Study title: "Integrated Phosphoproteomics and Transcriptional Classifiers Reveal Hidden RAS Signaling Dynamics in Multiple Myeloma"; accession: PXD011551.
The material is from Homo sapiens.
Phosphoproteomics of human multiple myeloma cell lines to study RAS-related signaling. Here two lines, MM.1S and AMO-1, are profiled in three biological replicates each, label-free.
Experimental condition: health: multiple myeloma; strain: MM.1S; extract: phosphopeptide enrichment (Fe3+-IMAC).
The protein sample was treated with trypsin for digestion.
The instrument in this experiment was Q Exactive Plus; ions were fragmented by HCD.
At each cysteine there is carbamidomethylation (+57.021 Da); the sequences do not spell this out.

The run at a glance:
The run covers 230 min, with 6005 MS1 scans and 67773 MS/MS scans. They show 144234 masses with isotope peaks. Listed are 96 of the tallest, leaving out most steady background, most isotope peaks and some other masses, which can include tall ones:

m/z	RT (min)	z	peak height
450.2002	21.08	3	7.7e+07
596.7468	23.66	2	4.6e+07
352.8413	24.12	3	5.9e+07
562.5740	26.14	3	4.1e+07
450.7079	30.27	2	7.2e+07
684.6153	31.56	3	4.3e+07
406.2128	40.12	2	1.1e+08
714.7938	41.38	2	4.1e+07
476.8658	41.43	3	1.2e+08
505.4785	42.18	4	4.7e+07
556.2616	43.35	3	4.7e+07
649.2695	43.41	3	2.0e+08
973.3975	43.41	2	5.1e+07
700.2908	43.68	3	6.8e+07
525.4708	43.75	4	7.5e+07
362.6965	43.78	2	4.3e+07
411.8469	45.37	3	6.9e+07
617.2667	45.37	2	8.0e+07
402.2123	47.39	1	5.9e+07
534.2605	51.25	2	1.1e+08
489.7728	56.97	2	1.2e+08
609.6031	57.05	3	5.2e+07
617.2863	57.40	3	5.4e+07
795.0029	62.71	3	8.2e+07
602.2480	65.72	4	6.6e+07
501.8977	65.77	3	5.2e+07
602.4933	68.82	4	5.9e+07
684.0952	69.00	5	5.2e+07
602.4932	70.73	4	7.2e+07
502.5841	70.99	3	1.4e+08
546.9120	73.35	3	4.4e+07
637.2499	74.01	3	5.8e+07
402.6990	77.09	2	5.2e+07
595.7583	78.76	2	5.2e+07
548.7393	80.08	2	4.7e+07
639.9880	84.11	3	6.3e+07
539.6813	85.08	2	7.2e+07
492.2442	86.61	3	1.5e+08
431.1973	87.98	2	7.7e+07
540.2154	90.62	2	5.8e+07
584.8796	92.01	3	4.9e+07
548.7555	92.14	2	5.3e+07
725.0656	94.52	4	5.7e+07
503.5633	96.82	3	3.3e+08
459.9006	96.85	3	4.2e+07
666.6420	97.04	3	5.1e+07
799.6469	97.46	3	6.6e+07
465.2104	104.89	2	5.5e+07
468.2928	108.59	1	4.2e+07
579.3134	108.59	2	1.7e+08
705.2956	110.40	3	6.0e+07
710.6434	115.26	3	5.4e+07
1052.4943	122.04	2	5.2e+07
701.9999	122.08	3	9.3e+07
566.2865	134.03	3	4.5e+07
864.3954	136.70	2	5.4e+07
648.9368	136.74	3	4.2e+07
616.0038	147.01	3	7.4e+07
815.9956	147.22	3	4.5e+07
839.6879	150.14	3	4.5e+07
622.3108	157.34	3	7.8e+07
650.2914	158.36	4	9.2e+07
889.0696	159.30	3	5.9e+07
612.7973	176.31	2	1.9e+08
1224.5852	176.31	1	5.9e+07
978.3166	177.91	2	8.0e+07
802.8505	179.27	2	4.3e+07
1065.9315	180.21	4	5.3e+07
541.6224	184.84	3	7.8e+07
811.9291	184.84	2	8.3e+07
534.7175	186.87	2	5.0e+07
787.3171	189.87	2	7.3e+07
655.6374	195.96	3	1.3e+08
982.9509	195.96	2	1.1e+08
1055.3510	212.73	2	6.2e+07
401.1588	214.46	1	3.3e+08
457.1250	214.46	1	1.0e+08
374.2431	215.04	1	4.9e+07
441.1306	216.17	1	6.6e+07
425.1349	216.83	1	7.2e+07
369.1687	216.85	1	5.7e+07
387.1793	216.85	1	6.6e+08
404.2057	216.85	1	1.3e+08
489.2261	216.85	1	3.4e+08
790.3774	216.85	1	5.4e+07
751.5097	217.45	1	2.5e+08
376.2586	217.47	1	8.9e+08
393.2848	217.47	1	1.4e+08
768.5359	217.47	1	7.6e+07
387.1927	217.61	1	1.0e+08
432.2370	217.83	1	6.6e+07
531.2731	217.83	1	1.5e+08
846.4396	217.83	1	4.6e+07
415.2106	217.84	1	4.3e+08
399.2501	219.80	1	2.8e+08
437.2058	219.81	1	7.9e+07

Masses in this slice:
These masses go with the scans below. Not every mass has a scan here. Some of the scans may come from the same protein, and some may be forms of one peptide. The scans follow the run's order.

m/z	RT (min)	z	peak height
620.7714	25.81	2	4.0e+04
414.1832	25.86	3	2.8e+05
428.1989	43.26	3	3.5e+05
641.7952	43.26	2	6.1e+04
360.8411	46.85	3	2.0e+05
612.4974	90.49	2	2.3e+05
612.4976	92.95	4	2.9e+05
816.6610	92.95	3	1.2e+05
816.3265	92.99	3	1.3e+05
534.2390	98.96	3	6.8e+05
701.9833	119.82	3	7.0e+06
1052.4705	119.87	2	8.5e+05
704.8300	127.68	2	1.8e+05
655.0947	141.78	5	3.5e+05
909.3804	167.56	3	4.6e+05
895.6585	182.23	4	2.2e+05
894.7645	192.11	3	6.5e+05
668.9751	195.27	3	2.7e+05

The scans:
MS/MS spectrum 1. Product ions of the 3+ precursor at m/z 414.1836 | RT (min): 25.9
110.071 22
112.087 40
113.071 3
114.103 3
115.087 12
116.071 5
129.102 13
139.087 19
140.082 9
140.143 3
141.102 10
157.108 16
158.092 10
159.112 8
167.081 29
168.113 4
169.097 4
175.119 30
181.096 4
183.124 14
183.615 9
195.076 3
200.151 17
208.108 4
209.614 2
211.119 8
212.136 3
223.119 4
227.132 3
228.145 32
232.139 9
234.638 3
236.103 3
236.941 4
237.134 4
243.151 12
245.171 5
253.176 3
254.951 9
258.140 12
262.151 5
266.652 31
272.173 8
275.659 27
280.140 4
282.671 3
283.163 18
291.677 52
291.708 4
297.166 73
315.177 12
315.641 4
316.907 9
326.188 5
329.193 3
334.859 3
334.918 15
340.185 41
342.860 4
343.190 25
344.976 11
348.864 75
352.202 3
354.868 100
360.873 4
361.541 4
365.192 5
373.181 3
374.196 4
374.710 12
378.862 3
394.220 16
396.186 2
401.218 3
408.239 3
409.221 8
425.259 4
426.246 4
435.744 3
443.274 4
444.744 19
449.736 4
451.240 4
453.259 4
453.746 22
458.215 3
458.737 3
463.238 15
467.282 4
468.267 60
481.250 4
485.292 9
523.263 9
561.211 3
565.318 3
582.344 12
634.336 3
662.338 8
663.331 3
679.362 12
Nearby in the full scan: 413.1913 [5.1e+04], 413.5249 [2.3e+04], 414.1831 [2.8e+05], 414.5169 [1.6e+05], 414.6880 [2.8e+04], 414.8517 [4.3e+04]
Rank 1: RAS[Phospho]PS[Phospho]PPRGR
Match confidence: 0.99
Ions assigned: b3-H3PO4 = 297.166 | y4-NH3 = 468.267 | y5++ = 291.677 | imm R-NH3 = 112.087 | b2 = 228.145 | y1 = 175.119 | y5-NH3++ = 283.163 | a2 = 200.151 | y1-H2O = 157.108 | b4-H3PO4 = 394.220 | y7-H3PO4++ = 374.710 | y5 = 582.344 | y4++ = 243.151 | y1-NH3 = 158.092 | y2 = 232.139 | y4 = 485.292 | b2-NH3 = 211.119 | y6-H3PO4++ = 326.188 | y4-H2O = 467.282 | y5-NH3 = 565.318 | y8-H3PO4++ = 458.215 | y4-NH3++ = 234.638 | b5-H3PO4 = 561.211

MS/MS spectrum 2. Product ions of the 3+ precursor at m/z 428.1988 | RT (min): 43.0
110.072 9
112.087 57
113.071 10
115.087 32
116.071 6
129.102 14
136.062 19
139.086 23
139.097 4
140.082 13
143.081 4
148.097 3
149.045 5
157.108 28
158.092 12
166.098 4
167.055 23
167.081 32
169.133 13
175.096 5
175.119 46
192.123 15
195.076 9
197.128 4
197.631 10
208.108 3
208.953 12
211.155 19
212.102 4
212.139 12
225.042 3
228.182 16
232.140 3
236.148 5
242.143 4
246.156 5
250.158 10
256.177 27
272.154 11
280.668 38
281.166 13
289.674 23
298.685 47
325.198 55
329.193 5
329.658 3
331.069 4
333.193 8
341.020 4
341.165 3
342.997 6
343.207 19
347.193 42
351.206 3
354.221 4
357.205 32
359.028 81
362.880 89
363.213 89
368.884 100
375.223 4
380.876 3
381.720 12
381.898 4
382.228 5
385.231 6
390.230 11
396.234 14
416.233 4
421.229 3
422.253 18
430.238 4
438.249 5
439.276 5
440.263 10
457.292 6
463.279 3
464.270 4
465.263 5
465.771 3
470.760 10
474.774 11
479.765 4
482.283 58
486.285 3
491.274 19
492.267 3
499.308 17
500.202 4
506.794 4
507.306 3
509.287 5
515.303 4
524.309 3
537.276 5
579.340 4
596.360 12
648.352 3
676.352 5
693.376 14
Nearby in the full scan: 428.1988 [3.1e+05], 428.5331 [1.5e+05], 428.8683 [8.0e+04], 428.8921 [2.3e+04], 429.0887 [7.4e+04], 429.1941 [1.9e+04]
Rank 1: RVS[Phospho]PS[Phospho]PPRAR
Match confidence: 0.99
Ions assigned: y4-NH3 = 482.283 | imm R-NH3 = 112.087 | b3-H3PO4 = 325.198 | y5++ = 298.685 | y1 = 175.119 | y1-H2O = 157.108 | b2 = 256.177 | b4-H3PO4 = 422.253 | y4 = 499.308 | a2 = 228.182 | y1-NH3 = 158.092 | y7-H3PO4++ = 381.720 | y5 = 596.360 | y4++ = 250.158 | y6-H3PO4++ = 333.193 | y3-NH3 = 385.231 | y2 = 246.156 | y5-NH3 = 579.340

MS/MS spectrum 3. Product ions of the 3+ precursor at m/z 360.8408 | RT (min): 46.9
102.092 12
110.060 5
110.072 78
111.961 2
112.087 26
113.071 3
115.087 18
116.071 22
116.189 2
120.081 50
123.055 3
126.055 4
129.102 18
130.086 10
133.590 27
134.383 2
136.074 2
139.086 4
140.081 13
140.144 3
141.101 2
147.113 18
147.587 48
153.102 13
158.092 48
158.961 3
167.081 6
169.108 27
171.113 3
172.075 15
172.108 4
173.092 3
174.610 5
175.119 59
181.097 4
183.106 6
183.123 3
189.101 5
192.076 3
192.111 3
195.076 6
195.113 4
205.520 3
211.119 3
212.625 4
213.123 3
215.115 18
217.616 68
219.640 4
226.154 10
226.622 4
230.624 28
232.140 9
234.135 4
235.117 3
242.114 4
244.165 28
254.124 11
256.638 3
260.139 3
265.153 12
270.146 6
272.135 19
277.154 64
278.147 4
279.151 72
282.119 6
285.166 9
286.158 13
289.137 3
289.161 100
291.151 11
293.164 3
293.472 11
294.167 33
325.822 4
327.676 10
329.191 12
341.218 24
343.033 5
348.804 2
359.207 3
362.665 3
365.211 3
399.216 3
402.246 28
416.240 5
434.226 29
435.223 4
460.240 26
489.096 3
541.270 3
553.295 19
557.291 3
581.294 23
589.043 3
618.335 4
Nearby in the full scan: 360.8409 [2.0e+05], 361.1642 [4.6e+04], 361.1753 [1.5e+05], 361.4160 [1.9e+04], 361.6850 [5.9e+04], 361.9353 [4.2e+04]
Rank 1: HRAS[Phospho]FLGGR
Match confidence: 0.99
Ions assigned: y3 = 289.161 | imm H = 110.072 | b4-H3PO4++ = 217.616 | y1 = 175.119 | imm F = 120.081 | b2++ = 147.587 | y1-NH3 = 158.092 | b2 = 294.167 | b4-H3PO4 = 434.226 | y4 = 402.246 | imm R-NH3 = 112.087 | b5-H3PO4 = 581.294 | y3-NH3 = 272.135 | y2-NH3 = 215.115 | b5-H3PO4++ = 291.151 | y2 = 232.140 | b3++ = 183.106 | y6-H3PO4 = 618.335 | int. LG = 171.113

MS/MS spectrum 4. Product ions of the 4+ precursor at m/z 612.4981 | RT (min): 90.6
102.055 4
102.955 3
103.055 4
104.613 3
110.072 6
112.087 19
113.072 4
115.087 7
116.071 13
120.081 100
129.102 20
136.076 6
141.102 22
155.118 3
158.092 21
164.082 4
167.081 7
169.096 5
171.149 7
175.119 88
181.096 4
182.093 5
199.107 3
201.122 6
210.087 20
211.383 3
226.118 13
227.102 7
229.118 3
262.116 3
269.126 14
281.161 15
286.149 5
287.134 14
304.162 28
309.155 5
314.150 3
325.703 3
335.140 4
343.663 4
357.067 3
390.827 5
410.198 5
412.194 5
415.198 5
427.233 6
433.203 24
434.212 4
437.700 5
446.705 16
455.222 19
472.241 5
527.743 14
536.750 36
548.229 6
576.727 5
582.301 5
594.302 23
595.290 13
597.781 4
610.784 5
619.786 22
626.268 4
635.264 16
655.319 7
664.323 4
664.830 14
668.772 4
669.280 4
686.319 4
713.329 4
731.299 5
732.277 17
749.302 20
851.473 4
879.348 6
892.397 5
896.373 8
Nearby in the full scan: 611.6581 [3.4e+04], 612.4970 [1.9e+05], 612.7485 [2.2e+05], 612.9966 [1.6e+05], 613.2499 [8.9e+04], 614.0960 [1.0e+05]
Rank 1: ERERDHS[Phospho]PT[Phospho]PSVFNSDEER
Match confidence: 0.75
Alternative assignments: ERERDHS[Phospho]PTPS[Phospho]VFNSDEER (0.20)
Positional isomers that this scan does not fully resolve.
Ions assigned, taking the likeliest candidate: imm F = 120.081 | y1 = 175.119 | y2 = 304.162 | y3 = 433.203 | y1-NH3 = 158.092 | y6 = 749.302 | imm R-NH3 = 112.087 | y6-NH3 = 732.277 | b7-H3PO4++ = 446.705 | y5 = 635.264 | y2-NH3 = 287.134 | b2-NH3 = 269.126 | y7 = 896.373 | y4 = 548.229 | imm H = 110.072 | y7-NH3 = 879.348 | b7-H3PO4 = 892.397 | b2 = 286.149 | y6-H2O = 731.299 | b3 = 415.198 | b6++ = 412.194 | b5++ = 343.663 | a1 = 102.055 | b5 = 686.319 | int. FN = 262.116

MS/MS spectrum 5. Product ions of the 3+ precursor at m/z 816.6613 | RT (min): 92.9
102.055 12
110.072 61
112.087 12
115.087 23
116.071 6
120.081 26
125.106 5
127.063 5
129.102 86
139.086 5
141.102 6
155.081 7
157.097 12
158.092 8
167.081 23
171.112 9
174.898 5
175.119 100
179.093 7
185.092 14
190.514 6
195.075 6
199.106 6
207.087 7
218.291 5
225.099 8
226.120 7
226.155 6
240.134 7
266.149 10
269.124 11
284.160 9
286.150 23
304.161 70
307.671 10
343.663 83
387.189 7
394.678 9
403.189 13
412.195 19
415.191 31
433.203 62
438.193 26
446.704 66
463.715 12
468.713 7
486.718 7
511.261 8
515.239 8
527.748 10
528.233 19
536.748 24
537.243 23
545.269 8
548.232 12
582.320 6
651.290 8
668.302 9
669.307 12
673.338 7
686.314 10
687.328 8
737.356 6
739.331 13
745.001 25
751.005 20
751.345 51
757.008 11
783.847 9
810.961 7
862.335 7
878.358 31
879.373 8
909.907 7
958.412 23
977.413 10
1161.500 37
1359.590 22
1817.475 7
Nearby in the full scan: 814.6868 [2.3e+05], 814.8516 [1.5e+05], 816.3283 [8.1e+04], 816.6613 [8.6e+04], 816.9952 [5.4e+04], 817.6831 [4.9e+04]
Rank 1: ERERDHS[Phospho]PTPSVFNS[Phospho]DEER at M+1
Match confidence: 0.90
Ions assigned: y1 = 175.119 | b5++ = 343.663 | y2 = 304.161 | b7-H3PO4++ = 446.704 | y3 = 433.203 | imm H = 110.072 | y7-H3PO4 = 878.358 | b3 = 415.191 | imm F = 120.081 | int. PS-H2O = 167.081 | b2 = 286.150 | b6++ = 412.195 | int. PS = 185.092 | b6-H2O++ = 403.189 | b5-H2O M+1 = 669.307 | y4 = 548.232 | imm R-NH3 = 112.087 | a1 = 102.055 | int. PS-CO = 157.097 | b2-NH3 = 269.124 | b5 = 686.314 | int. PSV-H2O = 266.149 | int. PSV = 284.160 | int. PT-CO = 171.112 | b5-H2O = 668.302 | b12-H3PO4++ = 687.328 | int. PSVFN = 545.269 | y1-NH3 = 158.092 | int. PT = 199.106

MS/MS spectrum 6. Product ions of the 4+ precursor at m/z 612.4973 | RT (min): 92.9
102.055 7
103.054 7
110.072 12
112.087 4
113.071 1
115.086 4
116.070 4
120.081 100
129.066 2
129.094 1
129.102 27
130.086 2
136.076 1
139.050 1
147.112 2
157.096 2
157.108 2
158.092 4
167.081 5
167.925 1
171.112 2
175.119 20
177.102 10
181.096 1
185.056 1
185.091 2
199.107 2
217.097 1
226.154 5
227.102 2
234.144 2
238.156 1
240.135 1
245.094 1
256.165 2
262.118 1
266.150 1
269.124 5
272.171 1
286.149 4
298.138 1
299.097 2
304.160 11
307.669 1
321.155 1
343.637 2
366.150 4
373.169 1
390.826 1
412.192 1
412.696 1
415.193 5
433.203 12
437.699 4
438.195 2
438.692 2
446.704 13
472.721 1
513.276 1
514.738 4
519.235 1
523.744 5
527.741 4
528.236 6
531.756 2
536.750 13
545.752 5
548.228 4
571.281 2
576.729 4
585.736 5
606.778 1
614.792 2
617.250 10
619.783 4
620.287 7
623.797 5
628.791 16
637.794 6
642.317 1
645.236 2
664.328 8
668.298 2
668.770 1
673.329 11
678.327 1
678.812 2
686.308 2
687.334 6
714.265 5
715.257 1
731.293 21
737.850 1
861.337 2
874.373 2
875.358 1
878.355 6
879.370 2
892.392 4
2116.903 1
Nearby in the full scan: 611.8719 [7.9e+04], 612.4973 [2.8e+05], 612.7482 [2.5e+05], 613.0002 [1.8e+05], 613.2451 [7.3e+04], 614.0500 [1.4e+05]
Rank 1: ERERDHS[Phospho]PTPSVFNS[Phospho]DEER
Match confidence: 0.95
Ions assigned: imm F = 120.081 | y6-H3PO4 = 731.293 | y1 = 175.119 | b7-H3PO4++ = 446.704 | y3 = 433.203 | imm H = 110.072 | y2 = 304.160 | y5-H3PO4 = 617.250 | a1 = 102.055 | b12-H3PO4++ = 687.334 | b11-H3PO4++ = 637.794 | y7-H3PO4 = 878.355 | int. PS-H2O = 167.081 | b3 = 415.193 | b9-H2O++ = 585.736 | b2-NH3 = 269.124 | b9-H3PO4++ = 545.752 | b2 = 286.149 | b7-H3PO4 = 892.392 | y4 = 548.228 | y1-NH3 = 158.092 | imm R-NH3 = 112.087 | y6-H3PO4++ = 366.150 | int. PS-CO = 157.096 | y1-H2O = 157.108 | int. PS = 185.091 | b5-H2O = 668.298 | int. PT = 199.107 | int. PT-CO = 171.112 | int. FN = 262.118 | int. PT-H2O = 181.096 | b6++ M+1 = 412.696 | b6++ = 412.192

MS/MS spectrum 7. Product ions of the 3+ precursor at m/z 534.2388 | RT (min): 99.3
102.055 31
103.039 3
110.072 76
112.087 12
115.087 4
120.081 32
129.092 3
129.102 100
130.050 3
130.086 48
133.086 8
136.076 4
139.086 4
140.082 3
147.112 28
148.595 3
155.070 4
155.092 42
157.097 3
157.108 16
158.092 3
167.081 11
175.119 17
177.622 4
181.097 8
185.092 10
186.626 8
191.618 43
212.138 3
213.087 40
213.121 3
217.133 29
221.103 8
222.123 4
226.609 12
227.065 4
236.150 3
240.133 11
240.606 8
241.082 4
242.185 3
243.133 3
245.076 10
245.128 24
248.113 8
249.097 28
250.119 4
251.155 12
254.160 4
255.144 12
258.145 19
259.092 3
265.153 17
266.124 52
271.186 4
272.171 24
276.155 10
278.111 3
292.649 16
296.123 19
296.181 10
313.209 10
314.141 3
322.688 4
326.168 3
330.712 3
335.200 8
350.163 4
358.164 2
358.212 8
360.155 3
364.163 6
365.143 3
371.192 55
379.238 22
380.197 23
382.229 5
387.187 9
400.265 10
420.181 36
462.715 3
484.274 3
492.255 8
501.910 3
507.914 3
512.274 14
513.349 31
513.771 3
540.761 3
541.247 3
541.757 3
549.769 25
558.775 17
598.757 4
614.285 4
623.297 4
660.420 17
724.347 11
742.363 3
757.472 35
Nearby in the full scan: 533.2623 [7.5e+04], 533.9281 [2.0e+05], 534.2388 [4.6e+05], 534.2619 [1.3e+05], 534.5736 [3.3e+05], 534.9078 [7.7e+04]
Rank 1: RRS[Phospho]FPDIEDEEK
Match confidence: 0.99
Ions assigned: y1-H2O = 129.102 | b6-H3PO4++ = 371.192 | y1-NH3 = 130.086 | b3-H3PO4++ = 191.618 | b6++ = 420.181 | imm F = 120.081 | imm E = 102.055 | y1 = 147.112 | b9-H3PO4++ = 549.769 | y2-H2O = 258.145 | b4-H3PO4++ = 265.153 | b2++ = 157.108 | imm R-NH3 = 112.087 | b2-NH3 = 296.181 | y2 = 276.155 | b2 = 313.209 | y3-H2O = 387.187 | b8-H3PO4++ = 492.255 | b3++ = 240.606 | b3-H3PO4 = 382.229 | b10-H3PO4++ = 614.285 | b9++ = 598.757 | b8++ = 541.247 | int. PDI = 326.168 | b4++ = 314.141 | b2-NH3++ = 148.595 | int. FPD = 360.155

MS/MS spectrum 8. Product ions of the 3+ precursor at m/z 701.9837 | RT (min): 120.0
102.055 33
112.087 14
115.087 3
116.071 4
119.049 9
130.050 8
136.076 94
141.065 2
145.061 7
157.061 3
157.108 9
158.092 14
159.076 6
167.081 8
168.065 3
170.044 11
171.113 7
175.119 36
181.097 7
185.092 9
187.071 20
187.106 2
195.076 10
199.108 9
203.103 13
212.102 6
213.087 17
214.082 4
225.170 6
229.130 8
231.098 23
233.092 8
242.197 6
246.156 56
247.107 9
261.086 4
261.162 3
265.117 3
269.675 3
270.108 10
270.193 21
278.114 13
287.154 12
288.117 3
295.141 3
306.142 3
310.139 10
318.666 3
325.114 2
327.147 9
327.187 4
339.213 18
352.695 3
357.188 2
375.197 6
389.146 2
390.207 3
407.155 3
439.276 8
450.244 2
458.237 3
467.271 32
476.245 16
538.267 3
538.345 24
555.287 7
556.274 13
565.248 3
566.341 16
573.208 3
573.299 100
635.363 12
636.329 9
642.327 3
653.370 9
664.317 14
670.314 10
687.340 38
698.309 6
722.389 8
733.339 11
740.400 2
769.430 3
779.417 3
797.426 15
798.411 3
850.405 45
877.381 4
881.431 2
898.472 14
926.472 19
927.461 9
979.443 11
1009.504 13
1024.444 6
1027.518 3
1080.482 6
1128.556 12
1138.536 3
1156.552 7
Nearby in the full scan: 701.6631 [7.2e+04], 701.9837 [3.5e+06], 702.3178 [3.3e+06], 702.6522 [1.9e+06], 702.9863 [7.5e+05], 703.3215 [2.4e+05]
Rank 1: RIS[Phospho]QVSSGETEYNPTEAR
Match confidence: 0.99
Ions assigned: y5 = 573.299 | imm Y = 136.076 | y2 = 246.156 | y7 = 850.405 | y6 = 687.340 | y1 = 175.119 | imm E = 102.055 | b4-H3PO4 = 467.271 | int. ET = 231.098 | b2 = 270.193 | int. GE = 187.071 | b9-H3PO4 = 926.472 | b3-H3PO4 = 339.213 | int. ET-H2O = 213.087 | b5-H3PO4 = 566.341 | y4 = 476.245 | b8-H3PO4 = 797.426 | b5 = 664.317 | y1-NH3 = 158.092 | imm R-NH3 = 112.087 | int. YN = 278.114 | int. ET-CO = 203.103 | y5-NH3 = 556.274 | y5++ = 287.154 | b6-H2O = 733.339 | y8 = 979.443 | y6-NH3 = 670.314 | int. GET-H2O = 270.108 | int. PT = 199.108 | y1-H2O = 157.108 | b6-H3PO4 = 653.370 | y2-NH3 = 229.130 | int. PT-CO = 171.113 | b11-H3PO4 = 1156.552 | int. SG = 145.061 | int. PT-H2O = 181.097 | y5-H2O = 555.287 | int. NP = 212.102 | b9 = 1024.444 | a2 = 242.197 | y3 = 375.197 | int. GE-CO = 159.076 | b6-H3PO4++ = 327.187 | b4 = 565.248 | b10-H3PO4 = 1027.518 | int. GET = 288.117 | int. EYN = 407.155 | y4-H2O = 458.237 | y3-H2O = 357.188 | b7-H3PO4 = 740.400 | int. VS = 187.106 | int. EYN-H2O = 389.146

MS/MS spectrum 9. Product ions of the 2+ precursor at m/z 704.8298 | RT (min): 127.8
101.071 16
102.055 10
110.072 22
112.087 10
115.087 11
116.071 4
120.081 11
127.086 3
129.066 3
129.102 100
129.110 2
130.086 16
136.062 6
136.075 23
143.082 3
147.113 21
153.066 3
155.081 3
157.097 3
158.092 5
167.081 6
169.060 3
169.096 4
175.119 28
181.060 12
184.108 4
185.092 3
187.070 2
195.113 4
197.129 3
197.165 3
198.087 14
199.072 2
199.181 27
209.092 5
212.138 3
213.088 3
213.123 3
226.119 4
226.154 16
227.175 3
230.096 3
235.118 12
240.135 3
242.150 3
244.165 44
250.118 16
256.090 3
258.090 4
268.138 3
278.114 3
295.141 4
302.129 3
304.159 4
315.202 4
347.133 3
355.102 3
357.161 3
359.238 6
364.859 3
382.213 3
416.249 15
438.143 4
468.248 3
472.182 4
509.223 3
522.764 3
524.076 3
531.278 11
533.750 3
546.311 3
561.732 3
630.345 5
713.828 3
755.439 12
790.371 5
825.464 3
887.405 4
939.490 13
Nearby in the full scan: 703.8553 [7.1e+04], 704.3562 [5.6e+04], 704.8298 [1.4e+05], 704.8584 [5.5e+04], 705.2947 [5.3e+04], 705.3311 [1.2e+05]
Rank 1: LLQS[Phospho]PCVDTAPK
Match confidence: 0.99
Ions assigned: y1-H2O = 129.102 | y2 = 244.165 | a2 = 199.181 | y1 = 147.113 | imm Q = 101.071 | y2-H2O = 226.154 | y1-NH3 = 130.086 | y4 = 416.249 | y5 = 531.278 | y7 = 790.371 | y6 = 630.345 | y3 = 315.202 | int. PCVD = 472.182 | int. PCV = 357.161 | b2 = 227.175

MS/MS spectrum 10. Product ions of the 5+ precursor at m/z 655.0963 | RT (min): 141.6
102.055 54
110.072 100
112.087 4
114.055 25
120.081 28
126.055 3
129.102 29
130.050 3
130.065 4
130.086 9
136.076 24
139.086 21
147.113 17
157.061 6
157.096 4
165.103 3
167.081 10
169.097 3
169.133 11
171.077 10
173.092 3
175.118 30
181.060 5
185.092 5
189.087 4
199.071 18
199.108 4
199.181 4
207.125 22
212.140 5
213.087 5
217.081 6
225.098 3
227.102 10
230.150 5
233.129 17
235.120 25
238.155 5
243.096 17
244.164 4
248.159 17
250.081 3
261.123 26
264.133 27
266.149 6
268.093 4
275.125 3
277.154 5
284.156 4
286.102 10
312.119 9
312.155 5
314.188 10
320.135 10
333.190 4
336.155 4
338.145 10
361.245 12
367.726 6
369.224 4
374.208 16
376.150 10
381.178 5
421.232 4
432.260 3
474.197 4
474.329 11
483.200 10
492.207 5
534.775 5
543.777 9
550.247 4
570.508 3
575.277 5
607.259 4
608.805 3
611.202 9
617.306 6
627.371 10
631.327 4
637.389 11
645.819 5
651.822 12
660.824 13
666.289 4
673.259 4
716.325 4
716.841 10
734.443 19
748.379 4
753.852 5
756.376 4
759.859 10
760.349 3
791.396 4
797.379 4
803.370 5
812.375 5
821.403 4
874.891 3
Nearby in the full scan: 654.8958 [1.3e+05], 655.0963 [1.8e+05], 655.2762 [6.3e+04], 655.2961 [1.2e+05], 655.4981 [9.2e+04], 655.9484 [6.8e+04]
Rank 1: EAHHSNTHS[Phospho]PEVSHPHPPS[Phospho]PVDPYLLTK at M+1
Match confidence: 0.45
Alternative assignments: EAHHSNTHS[Phospho]PEVS[Phospho]HPHPPSPVDPYLLTK at M+1 (0.15); EAHHS[Phospho]NTHSPEVSHPHPPS[Phospho]PVDPYLLTK at M+1 (0.15); EAHHSNT[Phospho]HSPEVSHPHPPS[Phospho]PVDPYLLTK at M+1 (0.05)
Positional isomers that this scan does not fully resolve.
Ions assigned, taking the likeliest candidate: imm H = 110.072 | a1 = 102.055 | y1-H2O = 129.102 | imm Y = 136.076 | y6 = 734.443 | y1 = 147.113 | y2 = 248.159 | int. PYL = 374.208 | y3 = 361.245 | y5 = 637.389 | y4 = 474.329 | b3-H2O = 320.135 | b3 = 338.145 | int. DPY = 376.150 | y1-NH3 = 130.086 | y6++ = 367.726 | b9-H3PO4++ = 492.207 | int. PVD = 312.155 | y2-H2O = 230.150 | int. PPS[Phospho]PVD = 673.259 | a2 = 173.092

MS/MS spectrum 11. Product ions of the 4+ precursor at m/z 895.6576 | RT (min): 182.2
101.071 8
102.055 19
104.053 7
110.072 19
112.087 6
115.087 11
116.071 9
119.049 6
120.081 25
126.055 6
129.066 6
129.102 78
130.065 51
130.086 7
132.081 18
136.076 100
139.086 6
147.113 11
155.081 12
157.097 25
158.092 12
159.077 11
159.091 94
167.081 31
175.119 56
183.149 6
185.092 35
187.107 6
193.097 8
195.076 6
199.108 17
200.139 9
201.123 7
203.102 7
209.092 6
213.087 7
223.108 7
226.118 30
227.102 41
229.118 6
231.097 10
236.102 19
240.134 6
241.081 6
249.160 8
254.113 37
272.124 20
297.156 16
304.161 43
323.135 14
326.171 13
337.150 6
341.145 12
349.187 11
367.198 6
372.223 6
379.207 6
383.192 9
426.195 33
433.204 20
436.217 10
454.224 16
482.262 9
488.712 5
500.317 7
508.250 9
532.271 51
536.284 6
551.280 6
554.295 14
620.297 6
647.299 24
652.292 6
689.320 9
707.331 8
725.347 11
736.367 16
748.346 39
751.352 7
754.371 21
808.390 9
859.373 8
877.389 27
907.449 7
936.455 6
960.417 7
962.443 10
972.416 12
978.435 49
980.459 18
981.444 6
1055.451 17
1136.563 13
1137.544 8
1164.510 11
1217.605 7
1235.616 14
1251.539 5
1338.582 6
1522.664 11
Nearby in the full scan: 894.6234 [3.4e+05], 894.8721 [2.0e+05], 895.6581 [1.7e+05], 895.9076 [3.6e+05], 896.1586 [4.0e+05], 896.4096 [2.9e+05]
Rank 1: EAKPGAAEPEVGVPSSLS[Phospho]PSSPSSSWTETDVEER
Match confidence: 0.45
Alternative assignments: EAKPGAAEPEVGVPSSLSPSS[Phospho]PSSSWTETDVEER (0.20); EAKPGAAEPEVGVPSS[Phospho]LSPSSPSSSWTETDVEER (0.15); EAKPGAAEPEVGVPS[Phospho]SLSPSSPSSSWTETDVEER (0.10)
Positional isomers that this scan does not fully resolve.
Ions assigned, taking the likeliest candidate: imm W = 159.091 | y1 = 175.119 | y4 = 532.271 | y8 = 978.435 | y2 = 304.161 | y6 = 748.346 | int. AAE-H2O = 254.113 | int. PGAAE = 426.195 | int. PGA = 226.118 | y7 = 877.389 | y5 = 647.299 | b8 = 754.371 | int. AAE = 272.124 | y3 = 433.204 | a1 = 102.055 | b10 = 980.459 | b8-H2O = 736.367 | int. PGAA = 297.156 | b13 = 1235.616 | b6 = 554.295 | b12 = 1136.563 | int. PEV = 326.171 | y1-NH3 = 158.092 | y9 = 1164.510 | y13 = 1522.664 | int. PEVG = 383.192 | int. PEVGV = 482.262 | y7-H2O = 859.373 | y8-H2O = 960.417 | b13-H2O = 1217.605 | imm R-NH3 = 112.087 | y11 = 1338.582 | b6-H2O = 536.284 | y10 = 1251.539

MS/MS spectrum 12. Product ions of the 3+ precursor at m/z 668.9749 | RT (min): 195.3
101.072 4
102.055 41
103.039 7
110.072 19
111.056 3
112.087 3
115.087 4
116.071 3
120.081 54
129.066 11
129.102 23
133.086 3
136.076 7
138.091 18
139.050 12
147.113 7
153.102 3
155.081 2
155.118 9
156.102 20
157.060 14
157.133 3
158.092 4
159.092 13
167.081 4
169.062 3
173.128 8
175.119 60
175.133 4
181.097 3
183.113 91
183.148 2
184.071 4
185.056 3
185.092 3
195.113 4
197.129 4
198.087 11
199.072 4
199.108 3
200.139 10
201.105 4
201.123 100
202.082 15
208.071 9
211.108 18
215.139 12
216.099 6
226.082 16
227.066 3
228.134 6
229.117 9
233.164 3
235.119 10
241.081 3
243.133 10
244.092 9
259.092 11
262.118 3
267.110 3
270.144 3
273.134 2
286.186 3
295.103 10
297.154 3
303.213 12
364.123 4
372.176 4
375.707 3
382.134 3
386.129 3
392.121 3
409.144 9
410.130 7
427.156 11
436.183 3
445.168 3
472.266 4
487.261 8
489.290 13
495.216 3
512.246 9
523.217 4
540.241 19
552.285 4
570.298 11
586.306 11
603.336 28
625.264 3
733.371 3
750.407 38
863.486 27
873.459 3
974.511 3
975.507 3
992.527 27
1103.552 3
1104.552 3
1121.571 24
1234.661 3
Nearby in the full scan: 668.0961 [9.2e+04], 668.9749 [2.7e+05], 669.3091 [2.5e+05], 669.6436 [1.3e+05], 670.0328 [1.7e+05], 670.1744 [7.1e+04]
Rank 1: EVSS[Phospho]SSNLEEIFNWKR
Match confidence: 0.35
Alternative assignments: EVSSS[Phospho]SNLEEIFNWKR (0.25); EVS[Phospho]SSSNLEEIFNWKR (0.25); EVSSSS[Phospho]NLEEIFNWKR (0.10)
Positional isomers that this scan does not fully resolve.
Ions assigned, taking the likeliest candidate: a2 = 201.123 | y1 = 175.119 | imm F = 120.081 | a1 = 102.055 | y5 = 750.407 | y4 = 603.336 | y6 = 863.486 | y7 = 992.527 | y8 = 1121.571 | b2-H2O = 211.108 | int. SN = 202.082 | imm W = 159.092 | y3 = 489.290 | int. LE-CO = 215.139 | y2 = 303.213 | int. EE = 259.092 | y4-NH3 = 586.306 | int. LE = 243.133 | int. NL-CO = 200.139 | b2 = 229.117 | int. NL = 228.134 | y8-H2O++ = 552.285 | y1-NH3 = 158.092 | int. LEE = 372.176 | y3-NH3 = 472.266 | int. SN-H2O = 184.071 | y7-NH3 = 975.507 | y2-NH3 = 286.186 | int. EE-H2O = 241.081 | y9 = 1234.661 | y8-NH3 = 1104.552 | y8-H2O = 1103.552 | y7-H2O = 974.511 | y5++ = 375.707 | y5-NH3 = 733.371 | int. FN = 262.118 | imm R-NH3 = 112.087

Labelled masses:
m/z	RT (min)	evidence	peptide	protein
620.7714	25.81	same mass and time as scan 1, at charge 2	RAS[Phospho]PS[Phospho]PPRGR	ZNF318
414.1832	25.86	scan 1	RAS[Phospho]PS[Phospho]PPRGR	ZNF318
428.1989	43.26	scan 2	RVS[Phospho]PS[Phospho]PPRAR	ZNF318
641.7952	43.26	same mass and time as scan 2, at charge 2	RVS[Phospho]PS[Phospho]PPRAR	ZNF318
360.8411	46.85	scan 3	HRAS[Phospho]FLGGR	ABHD15
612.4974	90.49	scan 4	ERERDHS[Phospho]PT[Phospho]PSVFNSDEER (site uncertain)	FIP1L1
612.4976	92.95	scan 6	ERERDHS[Phospho]PTPSVFNS[Phospho]DEER	FIP1L1
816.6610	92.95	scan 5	ERERDHS[Phospho]PTPSVFNS[Phospho]DEER at M+1	FIP1L1
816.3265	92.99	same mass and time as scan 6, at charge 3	ERERDHS[Phospho]PTPSVFNS[Phospho]DEER	FIP1L1
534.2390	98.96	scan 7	RRS[Phospho]FPDIEDEEK	ZNF318
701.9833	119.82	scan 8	RIS[Phospho]QVSSGETEYNPTEAR	NBEAL2
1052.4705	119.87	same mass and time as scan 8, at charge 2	RIS[Phospho]QVSSGETEYNPTEAR	NBEAL2
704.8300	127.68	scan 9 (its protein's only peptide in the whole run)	LLQS[Phospho]PCVDTAPK	SLC38A7 (rests on one peptide)
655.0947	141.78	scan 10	EAHHSNTHS[Phospho]PEVSHPHPPS[Phospho]PVDPYLLTK at M+1 (only a guess)	ZNF318, if the peptide is right
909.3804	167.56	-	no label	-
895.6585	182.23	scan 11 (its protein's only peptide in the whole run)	EAKPGAAEPEVGVPSSLS[Phospho]PSSPSSSWTETDVEER (site uncertain)	PDE12 (rests on one peptide)
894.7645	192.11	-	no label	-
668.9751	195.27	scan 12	EVSS[Phospho]SSNLEEIFNWKR (site uncertain)	ABHD15

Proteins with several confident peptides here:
- Scans 1, 2 and 7: 3 peptides of Zinc finger protein 318 (ZNF318, Q5VUA4). These scans cover residues 67-86 and 525-536 of its 2279 residues. Scan 10 may belong here too.
- Scans 3 and 12: 2 peptides of Protein ABHD15 (ABHD15, Q6UXT9). These scans cover residues 431-439 and 449-464 of its 468 residues.